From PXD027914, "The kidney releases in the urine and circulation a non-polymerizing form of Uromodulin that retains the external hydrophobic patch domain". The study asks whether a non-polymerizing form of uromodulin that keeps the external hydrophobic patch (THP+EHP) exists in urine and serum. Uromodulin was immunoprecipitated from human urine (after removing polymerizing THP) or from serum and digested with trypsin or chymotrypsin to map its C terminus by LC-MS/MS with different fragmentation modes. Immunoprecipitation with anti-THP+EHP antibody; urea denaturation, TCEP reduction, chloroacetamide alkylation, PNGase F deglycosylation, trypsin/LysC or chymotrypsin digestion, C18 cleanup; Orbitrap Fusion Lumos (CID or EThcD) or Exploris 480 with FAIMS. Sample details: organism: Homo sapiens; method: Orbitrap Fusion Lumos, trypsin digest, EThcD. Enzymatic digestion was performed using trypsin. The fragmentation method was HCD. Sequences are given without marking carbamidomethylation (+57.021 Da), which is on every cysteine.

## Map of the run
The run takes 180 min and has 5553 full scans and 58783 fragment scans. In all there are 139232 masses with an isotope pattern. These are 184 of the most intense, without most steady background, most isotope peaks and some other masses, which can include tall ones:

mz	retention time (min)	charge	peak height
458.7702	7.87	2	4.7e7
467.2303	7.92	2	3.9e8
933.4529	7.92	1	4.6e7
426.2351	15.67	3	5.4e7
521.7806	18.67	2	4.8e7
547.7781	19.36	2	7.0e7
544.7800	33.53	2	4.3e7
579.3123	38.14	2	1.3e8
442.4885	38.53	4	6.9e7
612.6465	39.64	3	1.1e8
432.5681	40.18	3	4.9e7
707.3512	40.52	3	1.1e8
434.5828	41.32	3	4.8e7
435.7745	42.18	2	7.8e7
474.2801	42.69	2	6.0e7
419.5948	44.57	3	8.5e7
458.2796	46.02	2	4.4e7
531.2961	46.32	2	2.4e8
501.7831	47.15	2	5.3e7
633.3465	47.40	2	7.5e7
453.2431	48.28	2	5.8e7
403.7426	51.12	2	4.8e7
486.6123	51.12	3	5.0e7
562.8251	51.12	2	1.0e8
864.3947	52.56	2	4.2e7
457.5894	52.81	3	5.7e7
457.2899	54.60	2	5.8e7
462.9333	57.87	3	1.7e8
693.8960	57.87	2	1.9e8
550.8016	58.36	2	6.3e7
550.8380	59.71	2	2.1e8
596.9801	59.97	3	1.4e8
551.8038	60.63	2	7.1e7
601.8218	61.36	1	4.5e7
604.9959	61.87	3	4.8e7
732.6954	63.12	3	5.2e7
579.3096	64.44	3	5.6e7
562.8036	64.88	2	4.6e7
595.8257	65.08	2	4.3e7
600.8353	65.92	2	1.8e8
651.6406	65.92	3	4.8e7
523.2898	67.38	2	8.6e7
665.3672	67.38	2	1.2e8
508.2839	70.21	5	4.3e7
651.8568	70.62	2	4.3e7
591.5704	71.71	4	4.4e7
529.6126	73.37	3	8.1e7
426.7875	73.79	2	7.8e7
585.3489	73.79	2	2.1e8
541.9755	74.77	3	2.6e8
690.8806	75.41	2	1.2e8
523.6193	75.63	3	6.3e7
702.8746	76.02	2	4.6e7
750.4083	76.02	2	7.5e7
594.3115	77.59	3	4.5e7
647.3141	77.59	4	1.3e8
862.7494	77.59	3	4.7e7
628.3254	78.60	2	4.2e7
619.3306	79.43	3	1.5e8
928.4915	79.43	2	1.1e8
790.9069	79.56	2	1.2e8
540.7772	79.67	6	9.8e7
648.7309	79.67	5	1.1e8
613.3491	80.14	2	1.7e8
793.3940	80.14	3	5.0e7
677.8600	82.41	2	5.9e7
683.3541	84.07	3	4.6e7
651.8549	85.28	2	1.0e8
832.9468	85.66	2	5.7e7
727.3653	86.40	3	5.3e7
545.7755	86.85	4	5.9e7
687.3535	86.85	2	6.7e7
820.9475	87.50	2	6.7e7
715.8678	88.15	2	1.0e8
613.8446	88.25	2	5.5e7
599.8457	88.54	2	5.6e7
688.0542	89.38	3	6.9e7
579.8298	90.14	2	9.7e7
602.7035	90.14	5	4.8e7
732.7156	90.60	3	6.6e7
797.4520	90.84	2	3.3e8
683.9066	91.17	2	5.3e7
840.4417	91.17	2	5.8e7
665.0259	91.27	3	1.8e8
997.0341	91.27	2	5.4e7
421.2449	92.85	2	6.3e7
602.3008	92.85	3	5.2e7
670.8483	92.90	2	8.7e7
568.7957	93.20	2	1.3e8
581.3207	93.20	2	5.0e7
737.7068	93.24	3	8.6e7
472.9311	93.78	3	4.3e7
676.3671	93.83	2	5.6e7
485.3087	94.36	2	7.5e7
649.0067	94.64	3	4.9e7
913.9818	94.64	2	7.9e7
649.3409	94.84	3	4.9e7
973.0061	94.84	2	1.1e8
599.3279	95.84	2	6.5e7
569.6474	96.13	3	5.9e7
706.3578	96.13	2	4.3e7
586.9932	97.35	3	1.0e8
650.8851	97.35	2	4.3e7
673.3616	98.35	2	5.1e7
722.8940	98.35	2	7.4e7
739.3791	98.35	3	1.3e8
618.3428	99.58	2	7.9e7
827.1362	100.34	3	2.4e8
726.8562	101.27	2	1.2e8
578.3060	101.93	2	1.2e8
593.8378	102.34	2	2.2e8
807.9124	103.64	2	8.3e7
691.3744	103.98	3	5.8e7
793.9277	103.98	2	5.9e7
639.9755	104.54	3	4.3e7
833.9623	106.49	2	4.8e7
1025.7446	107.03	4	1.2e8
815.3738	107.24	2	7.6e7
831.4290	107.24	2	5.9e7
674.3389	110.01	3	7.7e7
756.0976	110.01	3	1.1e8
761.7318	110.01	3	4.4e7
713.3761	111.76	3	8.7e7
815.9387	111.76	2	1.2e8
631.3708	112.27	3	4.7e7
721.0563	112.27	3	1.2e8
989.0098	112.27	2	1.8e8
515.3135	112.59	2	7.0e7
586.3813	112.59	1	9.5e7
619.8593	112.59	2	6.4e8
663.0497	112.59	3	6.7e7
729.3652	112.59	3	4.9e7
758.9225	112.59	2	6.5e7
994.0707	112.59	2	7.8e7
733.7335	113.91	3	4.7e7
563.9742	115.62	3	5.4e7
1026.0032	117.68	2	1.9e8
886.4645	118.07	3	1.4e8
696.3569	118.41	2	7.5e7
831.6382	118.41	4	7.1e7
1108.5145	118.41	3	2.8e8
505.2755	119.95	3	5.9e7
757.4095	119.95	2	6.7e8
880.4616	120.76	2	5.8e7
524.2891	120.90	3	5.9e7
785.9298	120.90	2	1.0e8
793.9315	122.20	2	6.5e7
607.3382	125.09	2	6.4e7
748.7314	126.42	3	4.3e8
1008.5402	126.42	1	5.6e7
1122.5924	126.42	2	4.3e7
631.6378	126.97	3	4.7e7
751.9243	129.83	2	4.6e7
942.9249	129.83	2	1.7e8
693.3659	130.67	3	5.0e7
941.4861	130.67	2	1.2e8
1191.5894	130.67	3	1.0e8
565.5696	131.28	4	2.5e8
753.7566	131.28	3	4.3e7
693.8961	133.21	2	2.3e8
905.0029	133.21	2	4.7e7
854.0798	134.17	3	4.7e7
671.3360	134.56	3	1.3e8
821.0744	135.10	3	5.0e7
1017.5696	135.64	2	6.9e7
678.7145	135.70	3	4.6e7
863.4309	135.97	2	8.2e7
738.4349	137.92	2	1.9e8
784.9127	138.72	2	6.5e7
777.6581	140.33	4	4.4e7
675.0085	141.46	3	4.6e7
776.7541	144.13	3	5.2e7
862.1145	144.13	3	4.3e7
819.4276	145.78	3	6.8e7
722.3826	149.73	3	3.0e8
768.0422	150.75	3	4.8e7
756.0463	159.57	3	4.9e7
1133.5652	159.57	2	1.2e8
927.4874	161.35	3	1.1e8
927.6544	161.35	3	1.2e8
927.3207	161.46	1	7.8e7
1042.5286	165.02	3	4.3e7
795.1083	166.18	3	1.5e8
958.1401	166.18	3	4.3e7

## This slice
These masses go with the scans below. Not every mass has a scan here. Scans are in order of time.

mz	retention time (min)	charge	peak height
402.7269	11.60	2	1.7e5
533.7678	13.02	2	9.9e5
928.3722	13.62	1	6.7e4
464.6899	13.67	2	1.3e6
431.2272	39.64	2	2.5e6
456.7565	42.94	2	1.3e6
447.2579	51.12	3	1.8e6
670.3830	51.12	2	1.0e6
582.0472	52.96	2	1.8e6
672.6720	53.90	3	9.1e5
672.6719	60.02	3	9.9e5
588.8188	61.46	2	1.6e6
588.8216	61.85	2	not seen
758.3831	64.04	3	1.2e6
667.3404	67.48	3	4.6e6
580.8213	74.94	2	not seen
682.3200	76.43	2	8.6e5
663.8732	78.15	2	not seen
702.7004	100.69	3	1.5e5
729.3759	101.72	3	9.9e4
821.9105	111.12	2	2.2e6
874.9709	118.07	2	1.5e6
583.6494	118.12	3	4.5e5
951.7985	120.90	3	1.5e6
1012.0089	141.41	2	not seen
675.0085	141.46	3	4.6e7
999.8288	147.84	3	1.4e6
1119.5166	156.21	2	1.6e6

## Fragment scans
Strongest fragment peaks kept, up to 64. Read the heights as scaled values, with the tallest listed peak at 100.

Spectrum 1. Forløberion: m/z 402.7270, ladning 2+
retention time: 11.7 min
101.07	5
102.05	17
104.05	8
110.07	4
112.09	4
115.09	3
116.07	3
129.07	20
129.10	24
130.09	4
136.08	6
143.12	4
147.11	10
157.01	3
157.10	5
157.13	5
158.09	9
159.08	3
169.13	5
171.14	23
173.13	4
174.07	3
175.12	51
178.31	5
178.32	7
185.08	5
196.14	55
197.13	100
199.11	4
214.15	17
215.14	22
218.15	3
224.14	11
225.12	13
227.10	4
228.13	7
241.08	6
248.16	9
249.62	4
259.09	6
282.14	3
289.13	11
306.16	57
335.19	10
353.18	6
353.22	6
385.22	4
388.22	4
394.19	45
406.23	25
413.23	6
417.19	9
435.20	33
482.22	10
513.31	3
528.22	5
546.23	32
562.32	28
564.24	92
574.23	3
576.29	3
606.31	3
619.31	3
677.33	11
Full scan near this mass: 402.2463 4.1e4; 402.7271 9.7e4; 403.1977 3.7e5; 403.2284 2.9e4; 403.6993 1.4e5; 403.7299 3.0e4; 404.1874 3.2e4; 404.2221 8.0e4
Possible peptides:
1. EIGVASTK (fairly confident, 90%)
Explained peaks: y6 at 562.32 | y4 at 406.23 | y1-H2O at 129.10 | a2 at 215.14 | a1 at 102.05 | b2-H2O at 225.12 | y1 at 147.11 | y3 at 335.19 | y2 at 248.16 | y4-H2O at 388.22 | y1-NH3 at 130.09 | b3-H2O at 282.14

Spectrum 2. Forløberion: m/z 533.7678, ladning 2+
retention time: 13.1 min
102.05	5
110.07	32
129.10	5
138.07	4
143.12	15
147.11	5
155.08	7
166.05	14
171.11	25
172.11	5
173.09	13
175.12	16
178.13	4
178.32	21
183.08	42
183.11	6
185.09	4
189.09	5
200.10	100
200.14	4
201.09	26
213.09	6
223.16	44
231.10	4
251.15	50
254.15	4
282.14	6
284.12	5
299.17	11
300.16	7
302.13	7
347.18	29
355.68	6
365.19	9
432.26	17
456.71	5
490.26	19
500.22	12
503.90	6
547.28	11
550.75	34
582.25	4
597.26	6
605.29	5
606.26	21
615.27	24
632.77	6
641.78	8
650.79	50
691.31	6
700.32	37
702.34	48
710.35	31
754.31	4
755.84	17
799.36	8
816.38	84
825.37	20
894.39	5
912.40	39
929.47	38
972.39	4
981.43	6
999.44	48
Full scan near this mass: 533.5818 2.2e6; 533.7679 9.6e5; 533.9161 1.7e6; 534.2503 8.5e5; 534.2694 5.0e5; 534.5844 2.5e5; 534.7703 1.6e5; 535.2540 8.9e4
Possible peptides:
1. HLNPDVTDR (confident, 99%)
Explained peaks: y7 at 816.38 | b2 at 251.15 | y6 at 702.34 | a2 at 223.16 | y8 at 929.47 | imm(H) at 110.07 | b3-H2O at 347.18 | y4 at 490.26 | y1 at 175.12 | b3 at 365.19 | y7-NH3 at 799.36 | y5 at 605.29

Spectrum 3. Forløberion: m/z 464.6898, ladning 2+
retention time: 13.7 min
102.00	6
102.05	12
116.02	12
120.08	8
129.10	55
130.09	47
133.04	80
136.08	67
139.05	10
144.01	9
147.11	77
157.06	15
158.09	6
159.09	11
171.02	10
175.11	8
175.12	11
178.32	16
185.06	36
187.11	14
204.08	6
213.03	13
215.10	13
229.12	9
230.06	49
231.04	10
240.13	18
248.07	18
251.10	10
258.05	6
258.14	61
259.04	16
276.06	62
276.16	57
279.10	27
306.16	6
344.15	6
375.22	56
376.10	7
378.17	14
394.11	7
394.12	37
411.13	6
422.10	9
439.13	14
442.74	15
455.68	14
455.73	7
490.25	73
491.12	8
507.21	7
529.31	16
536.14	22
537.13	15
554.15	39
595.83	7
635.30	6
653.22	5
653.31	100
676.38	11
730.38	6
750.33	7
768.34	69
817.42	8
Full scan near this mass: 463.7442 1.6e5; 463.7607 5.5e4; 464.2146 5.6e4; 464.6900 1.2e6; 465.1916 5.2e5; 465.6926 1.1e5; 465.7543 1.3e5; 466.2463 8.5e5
Possible peptides:
1. CDYDVEK (confident, 99%)
Explained peaks: y5 at 653.31 | a1 at 133.04 | y1 at 147.11 | y4 at 490.25 | y6 at 768.34 | imm(Y) at 136.08 | b2 at 276.06 | y2-H2O at 258.14 | y2 at 276.16 | y3 at 375.22 | y1-H2O at 129.10 | y1-NH3 at 130.09 | b4 at 554.15 | int DYD at 394.12 | int DY at 279.10 | b4-H2O at 536.14 | a2 at 248.07 | int YDV at 378.17 | int DV-CO at 187.11 | b3 at 439.13 | p-H2O(2+) at 455.68 | int DV at 215.10 | imm(E) at 102.05 | int DY-CO at 251.10 | int VE at 229.12 | int YDVE at 507.21 | y6-H2O at 750.33 | int DVE at 344.15 | b2-H2O at 258.05 | a3 at 411.13 | y5-H2O at 635.30 | b5 at 653.22

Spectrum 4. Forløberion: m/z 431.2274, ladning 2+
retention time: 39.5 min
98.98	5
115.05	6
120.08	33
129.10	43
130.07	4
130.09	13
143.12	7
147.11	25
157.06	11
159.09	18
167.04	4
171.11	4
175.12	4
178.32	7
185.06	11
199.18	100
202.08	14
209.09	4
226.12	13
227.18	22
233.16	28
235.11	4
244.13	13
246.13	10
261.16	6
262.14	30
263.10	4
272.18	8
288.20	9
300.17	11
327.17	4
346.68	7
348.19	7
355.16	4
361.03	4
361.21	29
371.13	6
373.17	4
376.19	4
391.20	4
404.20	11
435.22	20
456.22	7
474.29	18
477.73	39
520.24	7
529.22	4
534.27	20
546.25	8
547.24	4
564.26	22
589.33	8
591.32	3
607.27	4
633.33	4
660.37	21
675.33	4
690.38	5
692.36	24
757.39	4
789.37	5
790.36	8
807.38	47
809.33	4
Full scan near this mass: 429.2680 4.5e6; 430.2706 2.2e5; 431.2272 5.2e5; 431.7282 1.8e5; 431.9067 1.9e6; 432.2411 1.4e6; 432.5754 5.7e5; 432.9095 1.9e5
Possible peptides:
1. SNWLVDK (confident, 99%)
Explained peaks: y1-H2O at 129.10 | y2 at 262.14 | y3 at 361.21 | y1 at 147.11 | y5 at 660.37 | imm(W) at 159.09 | y4 at 474.29 | b2 at 202.08 | y2-H2O at 244.13 | y1-NH3 at 130.09 | b2-NH3 at 185.06 | b3-NH3 at 371.13 | y6-NH3 at 757.39
Probable second peptide in the scan: LIIFDKESSNK, charge 3, m/z 431.91; its peaks: b2 at 227.18 | y2 at 261.16 | y3 at 348.19 | y4 at 435.22 | y5 at 564.26 | y6 at 692.36 | y7 at 807.38

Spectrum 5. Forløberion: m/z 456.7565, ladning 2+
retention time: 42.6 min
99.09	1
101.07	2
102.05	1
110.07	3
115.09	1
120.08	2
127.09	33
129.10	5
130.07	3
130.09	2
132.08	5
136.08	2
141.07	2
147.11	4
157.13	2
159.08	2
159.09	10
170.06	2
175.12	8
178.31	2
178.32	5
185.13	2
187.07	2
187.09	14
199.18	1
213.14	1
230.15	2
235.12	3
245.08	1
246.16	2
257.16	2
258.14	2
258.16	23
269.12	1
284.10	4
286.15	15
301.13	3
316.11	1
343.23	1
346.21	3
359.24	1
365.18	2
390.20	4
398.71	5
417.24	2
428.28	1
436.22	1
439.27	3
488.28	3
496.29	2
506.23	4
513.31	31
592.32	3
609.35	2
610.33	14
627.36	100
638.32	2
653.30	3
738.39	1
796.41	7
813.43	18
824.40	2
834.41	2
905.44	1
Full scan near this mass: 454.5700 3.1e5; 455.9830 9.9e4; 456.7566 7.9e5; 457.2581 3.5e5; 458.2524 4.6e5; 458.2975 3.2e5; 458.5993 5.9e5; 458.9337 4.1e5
Possible peptides:
1. VWNGPLAR (confident, 99%)
Explained peaks: y6 at 627.36 | y5 at 513.31 | a2 at 258.16 | y7 at 813.43 | b2 at 286.15 | y6-NH3 at 610.33 | imm(W) at 159.09 | y1 at 175.12 | y7-NH3 at 796.41 | y7-NH3(2+) at 398.71 | int WN at 301.13 | y4-NH3 at 439.27 | y2 at 246.16 | y5-NH3 at 496.29 | int LA at 185.13 | int LA-CO at 157.13 | y5(2+) at 257.16 | y3 at 359.24 | b7 at 738.39 | int NGP at 269.12
Probable second peptide in the scan: ADEAYRKADEALAAAQK, charge 4, m/z 455.98; its peaks: y1 at 147.11 | b2 at 187.07 | b3 at 316.11 | y3 at 346.21 | y4 at 417.24 | y5 at 488.28 | b7 at 834.41 | b8 at 905.44

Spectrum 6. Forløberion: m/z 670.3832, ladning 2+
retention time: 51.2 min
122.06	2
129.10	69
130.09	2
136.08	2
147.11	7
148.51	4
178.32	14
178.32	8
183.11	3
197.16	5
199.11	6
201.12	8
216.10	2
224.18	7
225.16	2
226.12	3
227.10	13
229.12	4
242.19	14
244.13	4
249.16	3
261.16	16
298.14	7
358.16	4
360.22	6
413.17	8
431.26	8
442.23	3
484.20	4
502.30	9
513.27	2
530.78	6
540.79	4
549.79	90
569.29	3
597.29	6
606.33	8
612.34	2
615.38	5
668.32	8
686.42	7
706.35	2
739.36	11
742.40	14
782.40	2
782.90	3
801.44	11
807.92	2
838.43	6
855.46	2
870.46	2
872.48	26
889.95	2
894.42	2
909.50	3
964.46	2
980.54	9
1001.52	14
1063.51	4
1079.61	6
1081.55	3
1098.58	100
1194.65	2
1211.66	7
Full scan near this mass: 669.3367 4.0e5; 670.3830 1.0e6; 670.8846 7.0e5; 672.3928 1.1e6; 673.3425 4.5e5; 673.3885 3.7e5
Possible peptides:
1. KLPEADALAAVNK (confident, 99%)
Explained peaks: y11 at 1098.58 | y11(2+) at 549.79 | y1-H2O at 129.10 | y9 at 872.48 | y2 at 261.16 | y10 at 1001.52 | b2 at 242.19 | int PE at 227.10 | y8 at 801.44 | b10 at 980.54 | y5 at 502.30 | int PEAD at 413.17 | y4 at 431.26 | y12(2+) at 606.33 | y7 at 686.42 | y1 at 147.11 | int PEA at 298.14 | y12 at 1211.66 | b2-H2O at 224.18 | b11 at 1079.61 | int PE-CO at 199.11 | int PEADAL at 597.29 | y3 at 360.22 | y6 at 615.38 | int PEADA at 484.20 | y2-NH3 at 244.13 | y11-H2O(2+) at 540.79 | b9 at 909.50 | y11-NH3 at 1081.55 | b2-NH3 at 225.16 | y9-NH3 at 855.46 | y1-NH3 at 130.09

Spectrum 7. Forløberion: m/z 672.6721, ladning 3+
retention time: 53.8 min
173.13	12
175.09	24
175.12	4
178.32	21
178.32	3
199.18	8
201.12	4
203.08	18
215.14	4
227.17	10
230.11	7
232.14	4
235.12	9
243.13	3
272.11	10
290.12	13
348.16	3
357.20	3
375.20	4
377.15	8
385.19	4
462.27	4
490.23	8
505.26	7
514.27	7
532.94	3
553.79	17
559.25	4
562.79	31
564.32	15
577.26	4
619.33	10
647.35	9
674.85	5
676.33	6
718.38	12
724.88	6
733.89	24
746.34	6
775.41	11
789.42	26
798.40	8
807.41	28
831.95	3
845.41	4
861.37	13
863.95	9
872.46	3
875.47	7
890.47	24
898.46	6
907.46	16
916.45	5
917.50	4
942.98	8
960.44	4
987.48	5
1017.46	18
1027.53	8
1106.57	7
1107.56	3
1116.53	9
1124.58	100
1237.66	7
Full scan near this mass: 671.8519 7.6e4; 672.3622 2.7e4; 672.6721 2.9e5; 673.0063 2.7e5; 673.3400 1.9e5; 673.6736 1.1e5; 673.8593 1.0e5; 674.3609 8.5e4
Possible peptides:
1. MASLM[Oxidation]TQIPHTAAGQTVSR (confident, 99%)
Explained peaks: y11 at 1124.58 | y11(2+) at 562.79 | y15(2+) at 807.41 | y8 at 789.42 | a2 at 175.09 | y14(2+) at 733.89 | y9 at 890.47 | b2 at 203.08 | y11-H2O(2+) at 553.79 | y17(2+) at 907.46 | b3 at 290.12 | int SL-CO at 173.13 | y7 at 718.38 | y15-CH4SO(2+) at 775.41 | y12(2+) at 619.33 | b3-H2O at 272.11 | y6 at 647.35 | int PH at 235.12 | y16(2+) at 863.95 | int LM[Oxidation]TQ at 490.23 | y18(2+) at 942.98 | y10 at 1027.53 | y15-H2O(2+) at 798.40 | int M[Oxidation]TQ at 377.15 | y12 at 1237.66 | int TQ at 230.11 | y11-H2O at 1106.57 | y10(2+) at 514.27 | y10-H2O(2+) at 505.26 | y17-CH4SO(2+) at 875.47 | y17-H2O(2+) at 898.46 | b13-H2O(2+) at 676.33 | y14-H2O(2+) at 724.88 | y13-NH3(2+) at 674.85 | y1 at 175.12 | int SL at 201.12 | b4-H2O at 385.19 | y4 at 462.27 | y9-H2O at 872.46 | y16-CH4SO(2+) at 831.95 | int SLM[Oxidation] at 348.16 | y11-NH3 at 1107.56

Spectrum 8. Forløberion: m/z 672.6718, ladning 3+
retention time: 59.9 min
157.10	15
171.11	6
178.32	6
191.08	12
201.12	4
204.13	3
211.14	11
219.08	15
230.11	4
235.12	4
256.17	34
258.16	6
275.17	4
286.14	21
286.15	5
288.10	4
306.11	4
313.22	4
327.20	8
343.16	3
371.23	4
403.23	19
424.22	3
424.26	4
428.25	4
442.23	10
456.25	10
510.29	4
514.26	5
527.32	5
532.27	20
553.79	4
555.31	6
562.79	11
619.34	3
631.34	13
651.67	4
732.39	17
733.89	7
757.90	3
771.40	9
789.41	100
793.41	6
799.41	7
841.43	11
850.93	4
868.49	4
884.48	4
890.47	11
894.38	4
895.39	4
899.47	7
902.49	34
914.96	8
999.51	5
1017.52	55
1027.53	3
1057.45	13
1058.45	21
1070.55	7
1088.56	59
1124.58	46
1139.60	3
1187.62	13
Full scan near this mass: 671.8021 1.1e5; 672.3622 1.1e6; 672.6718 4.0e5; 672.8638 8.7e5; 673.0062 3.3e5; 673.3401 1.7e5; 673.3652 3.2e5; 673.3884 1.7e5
Same precursor as scan 7, but 6 min later. A modification may sit on another residue here, which would move the fragments between the two sites. Recurring here: that scan's y9, y10, y10(2+), y11, y11(2+), y12(2+) and y14(2+).
Possible peptides:
1. M[Oxidation]ASLMTQIPHTAAGQTVSR (confident, 99%)
Explained peaks: y11 at 1124.58 | b2 at 219.08 | a2 at 191.08 | y9 at 890.47 | y11(2+) at 562.79 | y14(2+) at 733.89 | y17(2+) at 899.47 | y15(2+) at 799.41 | y10(2+) at 514.26 | y11-H2O(2+) at 553.79 | b3 at 306.11 | b3-H2O at 288.10 | y12(2+) at 619.34 | y10 at 1027.53
Probable second peptide in the scan: GVVADLGTVEGAQK, charge 2, m/z 672.36; its peaks: b2 at 157.10 | b3 at 256.17 | y2 at 275.17 | b4 at 327.20 | y4 at 403.23 | b5 at 442.23 | y5 at 532.27 | b6 at 555.31 | y6 at 631.34 | y7 at 732.39 | y8 at 789.41 | y9 at 902.49 | y10 at 1017.52 | y11 at 1088.56 | y12 at 1187.62

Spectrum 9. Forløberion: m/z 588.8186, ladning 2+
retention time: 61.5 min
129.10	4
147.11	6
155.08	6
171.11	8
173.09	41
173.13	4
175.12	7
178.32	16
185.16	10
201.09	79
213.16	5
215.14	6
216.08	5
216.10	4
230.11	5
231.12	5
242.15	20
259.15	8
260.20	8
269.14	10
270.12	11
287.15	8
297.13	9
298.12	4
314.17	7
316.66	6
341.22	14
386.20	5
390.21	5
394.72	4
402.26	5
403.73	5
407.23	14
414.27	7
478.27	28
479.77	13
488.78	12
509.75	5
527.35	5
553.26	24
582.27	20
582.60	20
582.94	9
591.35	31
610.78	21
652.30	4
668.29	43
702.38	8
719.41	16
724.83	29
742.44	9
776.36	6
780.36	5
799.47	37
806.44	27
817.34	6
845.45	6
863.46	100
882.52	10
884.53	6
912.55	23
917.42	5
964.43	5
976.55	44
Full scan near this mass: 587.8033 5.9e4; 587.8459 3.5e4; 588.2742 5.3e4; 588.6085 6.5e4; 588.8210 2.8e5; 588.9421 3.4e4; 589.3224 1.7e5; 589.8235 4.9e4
Possible peptides:
1. AELGSQLAM[Oxidation]LK (confident, 99%)
Explained peaks: y8 at 863.46 | b2 at 201.09 | y9 at 976.55 | a2 at 173.09 | y8-CH4SO at 799.47 | y5 at 591.35 | y4 at 478.27 | y7 at 806.44 | y9-CH4SO at 912.55 | int QL at 242.15 | y6 at 719.41 | y3 at 407.23 | y9-H2O(2+) at 479.77 | y9(2+) at 488.78 | y7-CH4SO at 742.44 | int LG at 171.11 | y6-NH3 at 702.38 | y2 at 260.20 | b3 at 314.17 | y4-CH4SO at 414.27 | y1 at 147.11 | y8-H2O at 845.45 | y3-NH3 at 390.21 | int LGSQ at 386.20 | y5-CH4SO at 527.35 | y7(2+) at 403.73 | y7-H2O(2+) at 394.72 | y1-H2O at 129.10 | int SQ at 216.10

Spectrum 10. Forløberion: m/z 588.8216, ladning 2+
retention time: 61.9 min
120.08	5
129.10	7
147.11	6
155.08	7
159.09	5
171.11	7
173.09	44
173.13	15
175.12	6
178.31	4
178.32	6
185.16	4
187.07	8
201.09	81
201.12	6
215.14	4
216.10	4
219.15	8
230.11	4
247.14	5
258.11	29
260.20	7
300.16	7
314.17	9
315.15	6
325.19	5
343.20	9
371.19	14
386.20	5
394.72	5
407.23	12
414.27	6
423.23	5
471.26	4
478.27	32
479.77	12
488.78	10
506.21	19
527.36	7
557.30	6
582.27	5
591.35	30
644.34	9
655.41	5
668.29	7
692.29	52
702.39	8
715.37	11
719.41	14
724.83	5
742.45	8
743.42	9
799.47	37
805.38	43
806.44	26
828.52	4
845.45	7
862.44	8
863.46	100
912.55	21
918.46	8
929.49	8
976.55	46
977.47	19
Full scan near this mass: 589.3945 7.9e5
The same precursor as scan 9 and at about the same time. Shared peaks include that scan's y3, y4, y5, y6, y7, y8, y9 and y9(2+).
Possible peptides:
1. AELGSQLAM[Oxidation]LK (confident, 99%)
Explained peaks: y8 at 863.46 | b2 at 201.09 | y9 at 976.55 | a2 at 173.09 | y8-CH4SO at 799.47 | y4 at 478.27 | y5 at 591.35 | y7 at 806.44 | y9-CH4SO at 912.55 | b4 at 371.19 | y6 at 719.41 | y9-H2O(2+) at 479.77 | y3 at 407.23 | y9(2+) at 488.78 | a4 at 343.20 | b3 at 314.17 | y6-NH3 at 702.39 | y7-CH4SO at 742.45 | int ELG at 300.16 | y8-H2O at 845.45 | y1-H2O at 129.10 | int LG at 171.11 | y5-CH4SO at 527.36 | y2 at 260.20 | y4-CH4SO at 414.27 | y1 at 147.11 | y7-H2O(2+) at 394.72 | int LGSQ at 386.20 | y6-CH4SO at 655.41 | y8-H2O(2+) at 423.23 | int SQ at 216.10
Probable second peptide in the scan: ADALLWCNGR, charge 2, m/z 588.29; its peaks: y1 at 175.12 | b2 at 187.07 | b3 at 258.11 | y4 at 506.21 | y5 at 692.29 | y6 at 805.38 | y7 at 918.46

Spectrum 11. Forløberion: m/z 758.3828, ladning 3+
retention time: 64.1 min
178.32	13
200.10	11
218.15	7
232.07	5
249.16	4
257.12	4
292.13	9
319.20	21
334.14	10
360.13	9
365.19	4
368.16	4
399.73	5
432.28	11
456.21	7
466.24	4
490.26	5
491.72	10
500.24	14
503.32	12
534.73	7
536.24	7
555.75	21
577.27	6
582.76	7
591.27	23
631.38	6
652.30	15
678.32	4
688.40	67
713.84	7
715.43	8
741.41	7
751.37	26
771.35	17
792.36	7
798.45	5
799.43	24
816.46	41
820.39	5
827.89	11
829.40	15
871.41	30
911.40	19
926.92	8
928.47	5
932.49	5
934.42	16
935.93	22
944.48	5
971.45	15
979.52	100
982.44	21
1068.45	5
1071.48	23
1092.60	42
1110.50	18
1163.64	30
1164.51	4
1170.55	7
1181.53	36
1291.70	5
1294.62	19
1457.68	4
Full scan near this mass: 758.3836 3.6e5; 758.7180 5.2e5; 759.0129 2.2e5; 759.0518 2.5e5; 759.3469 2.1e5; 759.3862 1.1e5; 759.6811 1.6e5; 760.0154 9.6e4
Possible peptides:
1. INHTGEVCAQALYQGQALTAK (confident, 99%)
Explained peaks: y9 at 979.52 | y7 at 688.40 | y10 at 1092.60 | y8 at 816.46 | b11 at 1181.53 | y11 at 1163.64 | b7 at 751.37 | y8-NH3 at 799.43 | b11(2+) at 591.27 | b9 at 982.44 | y3 at 319.20 | b10(2+) at 555.75 | b8 at 911.40 | b12 at 1294.62 | b10 at 1110.50 | b6 at 652.30 | y5 at 503.32 | y4 at 432.28 | int AQ at 200.10 | b9(2+) at 491.72 | int CAQ at 360.13 | int YQ at 292.13 | y2 at 218.15 | b11-NH3(2+) at 582.76 | b8(2+) at 456.21 | y6 at 631.38 | y8-H2O at 798.45 | int CA at 232.07 | y9(2+) at 490.26 | y8-H2O(2+) at 399.73 | y12 at 1291.70 | int GQA at 257.12 | b11-NH3 at 1164.51 | b3 at 365.19 | b4 at 466.24 | b13 at 1457.68

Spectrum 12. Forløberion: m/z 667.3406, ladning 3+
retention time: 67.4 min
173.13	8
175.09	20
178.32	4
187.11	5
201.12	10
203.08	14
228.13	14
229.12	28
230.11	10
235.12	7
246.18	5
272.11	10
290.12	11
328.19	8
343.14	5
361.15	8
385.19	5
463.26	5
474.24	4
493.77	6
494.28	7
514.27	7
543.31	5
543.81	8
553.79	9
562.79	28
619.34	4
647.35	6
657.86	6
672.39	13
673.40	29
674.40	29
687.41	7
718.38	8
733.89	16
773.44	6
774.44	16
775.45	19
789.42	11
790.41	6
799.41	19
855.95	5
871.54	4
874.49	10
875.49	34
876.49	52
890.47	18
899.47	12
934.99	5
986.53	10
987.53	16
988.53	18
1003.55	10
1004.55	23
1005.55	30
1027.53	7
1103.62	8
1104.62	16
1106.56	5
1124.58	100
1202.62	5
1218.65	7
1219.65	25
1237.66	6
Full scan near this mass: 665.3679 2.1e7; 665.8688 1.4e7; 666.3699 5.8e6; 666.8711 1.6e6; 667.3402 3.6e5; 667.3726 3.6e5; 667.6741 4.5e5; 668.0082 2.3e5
Compared with scan 8, the neutral mass is about 15.99 Da lighter. Recurring here: that scan's y10, y10(2+), y11, y11(2+), y12(2+), y14(2+), y15(2+) and y17(2+). Moved by the same mass: scan 8's b2 to 203.08, b3 to 290.12.
Possible peptides:
1. MASLMTQIPHTAAGQTVSR (confident, 99%)
Explained peaks: y11 at 1124.58 | y11(2+) at 562.79 | y12-H2O at 1219.65 | a2 at 175.09 | y15(2+) at 799.41 | y9 at 890.47 | y14(2+) at 733.89 | b2 at 203.08 | y17(2+) at 899.47 | b3 at 290.12 | y8 at 789.42 | int SL at 201.12 | int TQ at 230.11 | b3-H2O at 272.11 | y11-H2O(2+) at 553.79 | int MTQ at 361.15 | y7 at 718.38 | int SL-CO at 173.13 | y10 at 1027.53 | y10(2+) at 514.27 | int PH at 235.12 | y6 at 647.35 | y15-H2O(2+) at 790.41 | y12 at 1237.66 | y16(2+) at 855.95 | y18(2+) at 934.99 | int VS at 187.11 | b4-H2O at 385.19 | int MTQ-H2O at 343.14 | y12(2+) at 619.34 | int LMTQ at 474.24

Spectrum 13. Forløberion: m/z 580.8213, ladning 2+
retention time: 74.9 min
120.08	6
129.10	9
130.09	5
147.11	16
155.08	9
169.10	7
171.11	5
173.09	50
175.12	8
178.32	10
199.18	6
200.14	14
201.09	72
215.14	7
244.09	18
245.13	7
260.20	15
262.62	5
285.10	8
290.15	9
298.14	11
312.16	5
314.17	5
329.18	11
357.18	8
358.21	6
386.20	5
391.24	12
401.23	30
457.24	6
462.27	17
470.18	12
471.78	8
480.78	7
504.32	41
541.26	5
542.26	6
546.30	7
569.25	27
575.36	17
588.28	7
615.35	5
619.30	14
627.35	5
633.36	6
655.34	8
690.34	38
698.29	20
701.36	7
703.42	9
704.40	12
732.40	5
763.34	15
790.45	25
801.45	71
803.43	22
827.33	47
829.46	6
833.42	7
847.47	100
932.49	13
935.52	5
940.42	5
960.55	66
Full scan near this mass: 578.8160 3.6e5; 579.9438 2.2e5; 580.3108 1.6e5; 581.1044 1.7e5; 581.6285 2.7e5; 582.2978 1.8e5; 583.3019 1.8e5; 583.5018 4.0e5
Relative to scan 9, the neutral mass is about 15.99 Da lighter. Shared peaks include scan 9's b2, b3, y1 and y2. Moved by the same mass: that scan's y3 to 391.24, y4 to 462.27, y5 to 575.36, y6 to 703.42, y7 to 790.45.
Possible peptides:
1. AELGSQLAMLK (confident, 99%)
Explained peaks: y8 at 847.47 | b2 at 201.09 | y9 at 960.55 | a2 at 173.09 | y7 at 790.45 | y4 at 462.27 | y5 at 575.36 | y1 at 147.11 | y2 at 260.20 | y3 at 391.24 | int SQL at 329.18 | y6 at 703.42 | y1-H2O at 129.10 | y9-H2O(2+) at 471.78 | y9(2+) at 480.78 | y8-H2O at 829.46 | int LG at 171.11 | y1-NH3 at 130.09 | int LGSQ at 386.20 | b3 at 314.17

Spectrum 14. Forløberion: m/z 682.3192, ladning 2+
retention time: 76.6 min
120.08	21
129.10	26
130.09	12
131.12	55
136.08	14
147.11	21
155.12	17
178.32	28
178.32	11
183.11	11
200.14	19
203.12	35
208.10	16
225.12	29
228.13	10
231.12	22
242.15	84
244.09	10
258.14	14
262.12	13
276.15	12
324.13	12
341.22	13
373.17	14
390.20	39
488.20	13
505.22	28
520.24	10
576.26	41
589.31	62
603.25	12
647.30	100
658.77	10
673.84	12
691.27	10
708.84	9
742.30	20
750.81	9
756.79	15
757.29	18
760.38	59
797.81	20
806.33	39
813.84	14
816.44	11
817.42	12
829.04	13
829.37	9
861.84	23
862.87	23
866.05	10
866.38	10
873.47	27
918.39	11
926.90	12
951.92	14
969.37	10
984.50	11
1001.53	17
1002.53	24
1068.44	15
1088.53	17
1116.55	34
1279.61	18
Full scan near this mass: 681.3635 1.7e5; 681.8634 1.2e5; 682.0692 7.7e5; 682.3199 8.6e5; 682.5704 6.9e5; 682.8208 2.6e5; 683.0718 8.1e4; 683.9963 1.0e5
Possible peptides: no confident match

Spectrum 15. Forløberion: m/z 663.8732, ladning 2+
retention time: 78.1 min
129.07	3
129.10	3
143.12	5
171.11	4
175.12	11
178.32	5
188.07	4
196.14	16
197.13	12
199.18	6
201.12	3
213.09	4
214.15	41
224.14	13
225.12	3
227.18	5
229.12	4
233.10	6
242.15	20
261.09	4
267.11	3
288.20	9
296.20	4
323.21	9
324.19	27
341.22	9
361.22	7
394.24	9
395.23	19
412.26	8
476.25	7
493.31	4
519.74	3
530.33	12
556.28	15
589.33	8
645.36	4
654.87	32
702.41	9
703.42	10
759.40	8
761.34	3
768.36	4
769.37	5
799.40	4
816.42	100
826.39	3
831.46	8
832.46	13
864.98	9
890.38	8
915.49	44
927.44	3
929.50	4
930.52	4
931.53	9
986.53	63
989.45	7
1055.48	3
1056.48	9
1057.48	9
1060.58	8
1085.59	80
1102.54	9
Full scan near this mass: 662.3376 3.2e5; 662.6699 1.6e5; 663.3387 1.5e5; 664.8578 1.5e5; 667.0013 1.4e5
Possible peptides:
1. QIVAVGNDLELR (confident, 99%)
Explained peaks: y7 at 816.42 | y10 at 1085.59 | y9 at 986.53 | y8 at 915.49 | a2 at 214.15 | p-H2O(2+) at 654.87 | b3-NH3 at 324.19 | b2 at 242.15 | b4-NH3 at 395.23 | b2-H2O at 224.14 | y4 at 530.33 | y1 at 175.12 | b3-H2O at 323.21 | b4-H2O at 394.24 | y2 at 288.20 | b3 at 341.22 | y6 at 759.40 | b4 at 412.26 | int VA-CO at 143.12 | y7-NH3 at 799.40 | y5 at 645.36 | int VA at 171.11 | b5-H2O at 493.31 | int DL at 229.12 | int DL-CO at 201.12 | b2-NH3 at 225.12
Probable second peptide in the scan: RGEVNPDGTEVELIDSVR, charge 3, m/z 662.34; its peaks: y3 at 361.22 | y4 at 476.25 | b5 at 556.28 | y5 at 589.33 | y6 at 702.41 | b7 at 768.36 | y7 at 831.46 | y8 at 930.52 | b10 at 1055.48

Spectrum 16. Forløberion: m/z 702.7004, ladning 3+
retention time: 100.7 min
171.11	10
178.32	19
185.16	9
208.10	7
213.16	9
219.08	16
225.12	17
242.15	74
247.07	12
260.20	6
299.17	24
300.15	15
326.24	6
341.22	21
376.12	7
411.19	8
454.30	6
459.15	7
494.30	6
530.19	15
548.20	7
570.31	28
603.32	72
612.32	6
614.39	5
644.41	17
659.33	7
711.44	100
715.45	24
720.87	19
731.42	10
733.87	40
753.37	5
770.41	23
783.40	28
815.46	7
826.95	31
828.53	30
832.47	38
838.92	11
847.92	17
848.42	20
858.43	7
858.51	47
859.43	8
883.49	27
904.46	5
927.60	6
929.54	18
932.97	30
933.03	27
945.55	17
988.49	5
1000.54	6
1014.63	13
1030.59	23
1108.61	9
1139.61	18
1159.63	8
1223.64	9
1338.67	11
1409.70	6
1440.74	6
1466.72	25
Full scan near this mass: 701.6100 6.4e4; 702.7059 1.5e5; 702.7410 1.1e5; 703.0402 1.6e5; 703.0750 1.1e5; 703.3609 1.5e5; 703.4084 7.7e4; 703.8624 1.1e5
Possible peptides:
1. IQGLEVGADDYITKPFSPR (confident, 99%)
Explained peaks: b2 at 242.15 | y5 at 603.32 | y13(2+) at 733.87 | y7 at 832.47 | y17(2+) at 932.97 | y14(2+) at 783.40 | y13 at 1466.72 | b3 at 299.17 | y15(2+) iso1 at 848.42 | y15(2+) at 847.92 | y8 at 945.55 | b2-NH3 at 225.12 | int GLE at 300.15 | y15-H2O(2+) at 838.92 | y11 at 1338.67 | y6 at 731.42 | y9 at 1108.61 | y10 at 1223.64 | y12 at 1409.70 | y10(2+) at 612.32 | y18-NH3(2+) at 988.49 | y16(2+) at 904.46
Probable second peptide in the scan: DMETAFPPSLVAK, charge 2, m/z 703.36; its peaks: b2 at 247.07 | b3 at 376.12 | b5 at 548.20 | y6 at 614.39 | y7 at 711.44 | y8 at 858.51 | y9 at 929.54 | y10 at 1030.59 | y11 at 1159.63

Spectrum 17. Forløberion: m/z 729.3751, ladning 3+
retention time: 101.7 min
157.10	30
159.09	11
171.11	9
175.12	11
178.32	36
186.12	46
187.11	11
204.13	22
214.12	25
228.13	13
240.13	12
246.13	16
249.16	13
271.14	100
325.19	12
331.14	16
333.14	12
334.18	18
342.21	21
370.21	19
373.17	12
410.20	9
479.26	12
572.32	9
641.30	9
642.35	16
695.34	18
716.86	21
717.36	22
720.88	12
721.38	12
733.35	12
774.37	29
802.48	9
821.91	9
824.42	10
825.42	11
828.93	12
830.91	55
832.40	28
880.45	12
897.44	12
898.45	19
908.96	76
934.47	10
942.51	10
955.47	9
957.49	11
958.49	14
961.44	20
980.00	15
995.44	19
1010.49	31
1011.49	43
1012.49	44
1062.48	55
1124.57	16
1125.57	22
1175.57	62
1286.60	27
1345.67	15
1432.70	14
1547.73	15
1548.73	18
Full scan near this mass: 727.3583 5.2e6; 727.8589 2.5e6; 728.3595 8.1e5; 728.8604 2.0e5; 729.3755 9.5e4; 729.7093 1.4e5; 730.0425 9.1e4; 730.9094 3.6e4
Possible peptides:
1. GVNVGVLDSGILTEHSEFQGK (confident, 99%)
Explained peaks: b3 at 271.14 | y17(2+) at 908.96 | y10 at 1175.57 | y9 at 1062.48 | y15(2+) at 830.91 | y2-H2O at 186.12 | b2 at 157.10 | y14(2+) at 774.37 | y7 at 832.40 | int VN at 214.12 | y13(2+) iso1 at 717.36 | y2 at 204.13 | y13(2+) at 716.86 | a4 at 342.21 | y8 at 961.44 | b4 at 370.21 | y6 at 695.34 | y14 iso1 at 1548.73 | y14 at 1547.73 | y12 at 1345.67 | y13 at 1432.70 | y18(2+) at 958.49 | y4 at 479.26 | y4(2+) at 240.13 | int LDSG at 373.17 | y16(2+) at 880.45 | y2-NH3 at 187.11 | y15-H2O(2+) at 821.91 | int GI at 171.11 | b5-NH3 at 410.20

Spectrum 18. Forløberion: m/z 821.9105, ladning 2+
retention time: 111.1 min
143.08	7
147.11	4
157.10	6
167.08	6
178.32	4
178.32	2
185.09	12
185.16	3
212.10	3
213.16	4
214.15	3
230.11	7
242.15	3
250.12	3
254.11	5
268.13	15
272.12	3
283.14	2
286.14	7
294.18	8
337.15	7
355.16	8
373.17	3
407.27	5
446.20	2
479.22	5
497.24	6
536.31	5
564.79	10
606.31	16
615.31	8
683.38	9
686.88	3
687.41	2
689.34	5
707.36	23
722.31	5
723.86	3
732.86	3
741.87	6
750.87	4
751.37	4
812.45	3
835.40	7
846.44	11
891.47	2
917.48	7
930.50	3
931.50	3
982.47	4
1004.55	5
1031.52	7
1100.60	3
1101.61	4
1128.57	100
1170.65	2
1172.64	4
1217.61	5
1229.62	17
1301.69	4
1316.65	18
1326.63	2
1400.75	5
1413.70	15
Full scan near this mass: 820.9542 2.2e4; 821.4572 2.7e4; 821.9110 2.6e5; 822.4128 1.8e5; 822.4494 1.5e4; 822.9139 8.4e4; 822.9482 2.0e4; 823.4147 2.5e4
Possible peptides:
1. AASPSTPNAYFELFK (confident, 99%)
Explained peaks: y9 at 1128.57 | y12(2+) at 707.36 | y11 at 1316.65 | y10 at 1229.62 | y10-H2O(2+) at 606.31 | int PST-H2O at 268.13 | y12 at 1413.70 | int SP at 185.09 | y6 at 846.44 | y9(2+) at 564.79 | y5 at 683.38 | y10(2+) at 615.31 | y2 at 294.18 | y8 at 1031.52 | y7 at 917.48 | int PST at 286.14 | b2 at 143.08 | b3 at 230.11 | int SP-CO at 157.10 | y13-H2O(2+) at 741.87 | int SP-H2O at 167.08 | b6-H2O at 497.24 | int SPS-H2O at 254.11 | y4 at 536.31 | int PNAYFE at 722.31 | y3 at 407.27 | y13(2+) iso1 at 751.37 | y1 at 147.11 | y13(2+) at 750.87 | b3-H2O at 212.10 | int SPS at 272.12 | int SPST at 373.17 | int PNAY at 446.20 | int PNA at 283.14

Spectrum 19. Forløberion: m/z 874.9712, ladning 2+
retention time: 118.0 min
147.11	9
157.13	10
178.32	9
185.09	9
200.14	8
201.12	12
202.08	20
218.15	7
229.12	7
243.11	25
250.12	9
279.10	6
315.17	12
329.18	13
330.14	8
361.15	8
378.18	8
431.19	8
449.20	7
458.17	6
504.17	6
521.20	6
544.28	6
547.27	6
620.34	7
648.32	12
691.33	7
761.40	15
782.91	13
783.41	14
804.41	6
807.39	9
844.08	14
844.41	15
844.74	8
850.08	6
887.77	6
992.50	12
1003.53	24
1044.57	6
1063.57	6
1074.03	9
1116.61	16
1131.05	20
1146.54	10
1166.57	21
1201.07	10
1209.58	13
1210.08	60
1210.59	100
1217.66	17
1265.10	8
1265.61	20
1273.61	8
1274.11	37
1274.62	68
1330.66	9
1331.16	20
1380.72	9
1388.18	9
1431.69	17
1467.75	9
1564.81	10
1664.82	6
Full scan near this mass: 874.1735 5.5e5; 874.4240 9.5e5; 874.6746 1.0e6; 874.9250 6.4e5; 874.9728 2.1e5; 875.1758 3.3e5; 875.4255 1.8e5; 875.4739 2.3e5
Possible peptides:
1. AIPSYTLEIITAEEAK (confident, 99%)
Explained peaks: y9 at 1003.53 | y11 at 1217.66 | y10 at 1116.61 | y7 at 761.40 | y14(2+) iso1 at 783.41 | y3-H2O at 329.18 | y14(2+) at 782.91 | y2-NH3 at 201.12 | y6 at 648.32 | y14 at 1564.81 | a2 at 157.13 | y13 at 1467.75 | y12 at 1380.72 | y1 at 147.11 | y2-H2O at 200.14 | int PSYTLE at 691.33 | int PSYT at 449.20 | y2 at 218.15 | y5 at 547.27
Probable second peptide in the scan: AGNYDLSNLQSANYYRPSWTETWRPGFTAK, charge 4, m/z 874.17; its peaks: b3 at 243.11 | b5 at 521.20 | y6 at 620.34 | y9 at 1063.57

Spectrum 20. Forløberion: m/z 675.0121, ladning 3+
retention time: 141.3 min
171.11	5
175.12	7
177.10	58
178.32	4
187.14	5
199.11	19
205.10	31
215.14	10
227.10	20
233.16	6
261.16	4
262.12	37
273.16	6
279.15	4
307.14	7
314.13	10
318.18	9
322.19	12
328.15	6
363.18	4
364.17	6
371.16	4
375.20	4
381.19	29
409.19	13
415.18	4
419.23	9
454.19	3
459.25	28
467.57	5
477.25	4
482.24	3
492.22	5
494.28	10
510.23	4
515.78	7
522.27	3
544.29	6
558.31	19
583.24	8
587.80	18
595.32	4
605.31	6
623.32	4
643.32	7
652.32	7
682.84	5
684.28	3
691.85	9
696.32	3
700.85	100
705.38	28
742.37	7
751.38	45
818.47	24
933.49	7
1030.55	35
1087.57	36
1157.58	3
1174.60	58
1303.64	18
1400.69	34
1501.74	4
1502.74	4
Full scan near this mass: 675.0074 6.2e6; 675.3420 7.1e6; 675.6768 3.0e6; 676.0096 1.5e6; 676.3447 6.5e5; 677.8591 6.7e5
Possible peptides:
1. GFGFITPESGPDLFVHFR (fairly confident, 90%)
Explained peaks: y12(2+) at 700.85 | a2 at 177.10 | y10 at 1174.60 | y13(2+) at 751.38 | b3 at 262.12 | y9 at 1087.57 | y8 at 1030.55 | y12 at 1400.69 | b2 at 205.10 | a4 at 381.19 | y3 at 459.25 | y5 at 705.38 | y6 at 818.47 | int PE at 227.10 | int TP at 199.11 | y4 at 558.31 | y11 at 1303.64 | y10(2+) at 587.80 | b4 at 409.19 | y2 at 322.19 | int PES at 314.13 | a5 at 494.28 | int IT at 215.14 | int GFIT at 419.23 | y12-H2O(2+) at 691.85 | int GFI at 318.18 | int PESGPD at 583.24 | y8(2+) at 515.78 | y1 at 175.12 | y13-H2O(2+) at 742.37 | y11(2+) at 652.32 | y11-H2O(2+) at 643.32 | y7 at 933.49 | b6-H2O at 605.31 | y9(2+) at 544.29 | int TPE at 328.15 | int FI-CO at 233.16 | int IT-CO at 187.14 | int TP-CO at 171.11 | int PESG at 371.16 | int FI at 261.16 | b6 at 623.32 | y13 iso1 at 1502.74 | a6 at 595.32 | int TPES at 415.18 | y13 at 1501.74 | b5 at 522.27 | y10-NH3 at 1157.58

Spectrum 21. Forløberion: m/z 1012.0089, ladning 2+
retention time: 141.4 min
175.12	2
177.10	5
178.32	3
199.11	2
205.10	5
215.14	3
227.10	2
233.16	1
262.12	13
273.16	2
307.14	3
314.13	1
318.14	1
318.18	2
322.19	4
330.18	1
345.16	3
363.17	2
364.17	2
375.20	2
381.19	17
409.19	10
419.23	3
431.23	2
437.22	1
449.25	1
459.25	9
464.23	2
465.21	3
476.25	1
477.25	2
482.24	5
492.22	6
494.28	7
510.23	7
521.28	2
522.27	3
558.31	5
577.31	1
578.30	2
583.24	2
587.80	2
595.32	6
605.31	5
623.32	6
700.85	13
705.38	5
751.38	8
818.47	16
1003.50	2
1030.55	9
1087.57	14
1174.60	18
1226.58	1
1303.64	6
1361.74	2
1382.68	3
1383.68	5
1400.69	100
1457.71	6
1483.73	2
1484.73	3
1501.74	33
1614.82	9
Same neutral mass as scan 20, in a different charge state and at about the same time. The peaks in common include that scan's y9, y10, y10(2+), y11, y12, y12(2+), y13 and y13(2+).
Possible peptides:
1. GFGFITPESGPDLFVHFR (confident, 99%)
Explained peaks: y12 at 1400.69 | y13 at 1501.74 | y10 at 1174.60 | a4 at 381.19 | y6 at 818.47 | y9 at 1087.57 | y12(2+) at 700.85 | b3 at 262.12 | b4 at 409.19 | y14 at 1614.82 | y8 at 1030.55 | y3 at 459.25 | y13(2+) at 751.38 | a5 at 494.28 | y11 at 1303.64 | a6 at 595.32 | b6 at 623.32 | b2 at 205.10 | a2 at 177.10 | y5 at 705.38 | b6-H2O at 605.31 | y4 at 558.31 | y12-NH3 at 1383.68 | y2 at 322.19 | int IT at 215.14 | int GFIT at 419.23 | y12-H2O at 1382.68 | b5 at 522.27 | y13-NH3 at 1484.73 | int GFI at 318.18 | y1 at 175.12 | int PE at 227.10 | int TP at 199.11 | y13-H2O at 1483.73 | p-NH3(2+) at 1003.50 | int PESGPD at 583.24 | y10(2+) at 587.80 | int PES at 314.13

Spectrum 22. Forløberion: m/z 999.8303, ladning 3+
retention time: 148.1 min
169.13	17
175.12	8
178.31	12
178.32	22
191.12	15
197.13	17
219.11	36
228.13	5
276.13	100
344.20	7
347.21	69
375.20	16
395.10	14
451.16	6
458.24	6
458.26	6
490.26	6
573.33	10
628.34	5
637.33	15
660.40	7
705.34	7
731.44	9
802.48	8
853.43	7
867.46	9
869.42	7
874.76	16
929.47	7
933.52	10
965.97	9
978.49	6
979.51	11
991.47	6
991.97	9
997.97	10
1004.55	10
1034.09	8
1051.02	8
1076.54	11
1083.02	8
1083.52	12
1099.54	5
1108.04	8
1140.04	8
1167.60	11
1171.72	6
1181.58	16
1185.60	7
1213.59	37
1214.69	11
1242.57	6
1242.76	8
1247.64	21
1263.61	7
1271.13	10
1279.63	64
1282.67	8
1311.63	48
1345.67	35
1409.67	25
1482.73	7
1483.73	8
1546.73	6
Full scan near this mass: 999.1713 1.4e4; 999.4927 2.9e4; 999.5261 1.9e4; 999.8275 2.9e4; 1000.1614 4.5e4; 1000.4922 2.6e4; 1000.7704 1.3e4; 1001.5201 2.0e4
Possible peptides: unassigned
Seems to contain ions of: FAGVPVFNGLTAEFHPTQM[Oxidation]IADTLTM[Oxidation]R, charge 3, m/z 999.50; its peaks: y1 at 175.12 | b2 at 219.11 | b3 at 276.13 | b4 at 375.20 | y5 at 637.33 | y9 at 1083.52 | y12 at 1409.67 | y13 at 1546.73

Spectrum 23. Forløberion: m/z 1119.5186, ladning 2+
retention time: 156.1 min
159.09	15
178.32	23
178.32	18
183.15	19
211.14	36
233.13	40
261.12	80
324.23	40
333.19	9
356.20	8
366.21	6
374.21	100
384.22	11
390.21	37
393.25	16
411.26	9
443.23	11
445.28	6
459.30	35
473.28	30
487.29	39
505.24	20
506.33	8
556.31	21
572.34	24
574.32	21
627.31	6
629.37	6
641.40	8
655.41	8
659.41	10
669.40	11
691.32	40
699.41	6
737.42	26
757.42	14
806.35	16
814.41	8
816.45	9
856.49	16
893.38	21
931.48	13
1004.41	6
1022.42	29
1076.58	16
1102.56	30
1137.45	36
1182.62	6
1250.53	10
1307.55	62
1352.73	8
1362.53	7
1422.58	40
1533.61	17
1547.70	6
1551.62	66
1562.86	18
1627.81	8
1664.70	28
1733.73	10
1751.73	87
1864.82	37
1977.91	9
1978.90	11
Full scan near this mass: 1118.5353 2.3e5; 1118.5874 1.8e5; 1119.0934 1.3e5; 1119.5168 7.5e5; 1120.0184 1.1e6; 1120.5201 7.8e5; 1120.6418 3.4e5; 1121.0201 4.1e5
Possible peptides:
1. YPIISIEDGLDESDWDGWK (confident, 99%)
Explained peaks: b3 at 374.21 | y15 at 1751.73 | b2 at 261.12 | y13 at 1551.62 | y11 at 1307.55 | y5 at 691.32 | int PII at 324.23 | y12 at 1422.58 | a2 at 233.13 | b4 at 487.29 | y3 at 390.21 | y16 at 1864.82 | int PI at 211.14 | y9 at 1137.45 | a4 at 459.30 | y8 at 1022.42 | y14 at 1664.70 | y7 at 893.38 | b5-H2O at 556.31 | b5 at 574.32 | y4 at 505.24 | int PI-CO at 183.15 | y13-H2O at 1533.61 | y6 at 806.35 | imm(W) at 159.09 | b8 at 931.48 | y17 iso1 at 1978.90 | b6-H2O at 669.40 | y10 at 1250.53 | y15-H2O at 1733.73 | b7 at 816.45 | int PIIS at 411.26 | y2 at 333.19 | y17 at 1977.91 | b3-H2O at 356.20 | b14 at 1547.70 | y8-H2O at 1004.41

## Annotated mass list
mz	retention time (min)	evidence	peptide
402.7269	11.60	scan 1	EIGVASTK
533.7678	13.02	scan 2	HLNPDVTDR
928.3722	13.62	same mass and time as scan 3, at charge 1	CDYDVEK
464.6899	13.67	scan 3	CDYDVEK
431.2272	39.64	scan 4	SNWLVDK
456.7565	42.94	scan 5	VWNGPLAR
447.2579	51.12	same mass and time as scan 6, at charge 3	KLPEADALAAVNK
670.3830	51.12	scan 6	KLPEADALAAVNK
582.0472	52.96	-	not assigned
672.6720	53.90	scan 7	MASLM[Oxidation]TQIPHTAAGQTVSR
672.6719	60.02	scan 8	M[Oxidation]ASLMTQIPHTAAGQTVSR
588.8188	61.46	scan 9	AELGSQLAM[Oxidation]LK
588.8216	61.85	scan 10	AELGSQLAM[Oxidation]LK
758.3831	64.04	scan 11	INHTGEVCAQALYQGQALTAK
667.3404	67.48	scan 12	MASLMTQIPHTAAGQTVSR
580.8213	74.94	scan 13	AELGSQLAMLK
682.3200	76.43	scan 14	not assigned
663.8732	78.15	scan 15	QIVAVGNDLELR
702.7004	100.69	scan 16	IQGLEVGADDYITKPFSPR
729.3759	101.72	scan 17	GVNVGVLDSGILTEHSEFQGK
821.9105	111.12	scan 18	AASPSTPNAYFELFK
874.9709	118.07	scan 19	AIPSYTLEIITAEEAK
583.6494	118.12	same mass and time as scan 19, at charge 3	AIPSYTLEIITAEEAK
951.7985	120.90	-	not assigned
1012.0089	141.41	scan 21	GFGFITPESGPDLFVHFR
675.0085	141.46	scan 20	GFGFITPESGPDLFVHFR
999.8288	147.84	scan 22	not assigned
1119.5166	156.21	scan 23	YPIISIEDGLDESDWDGWK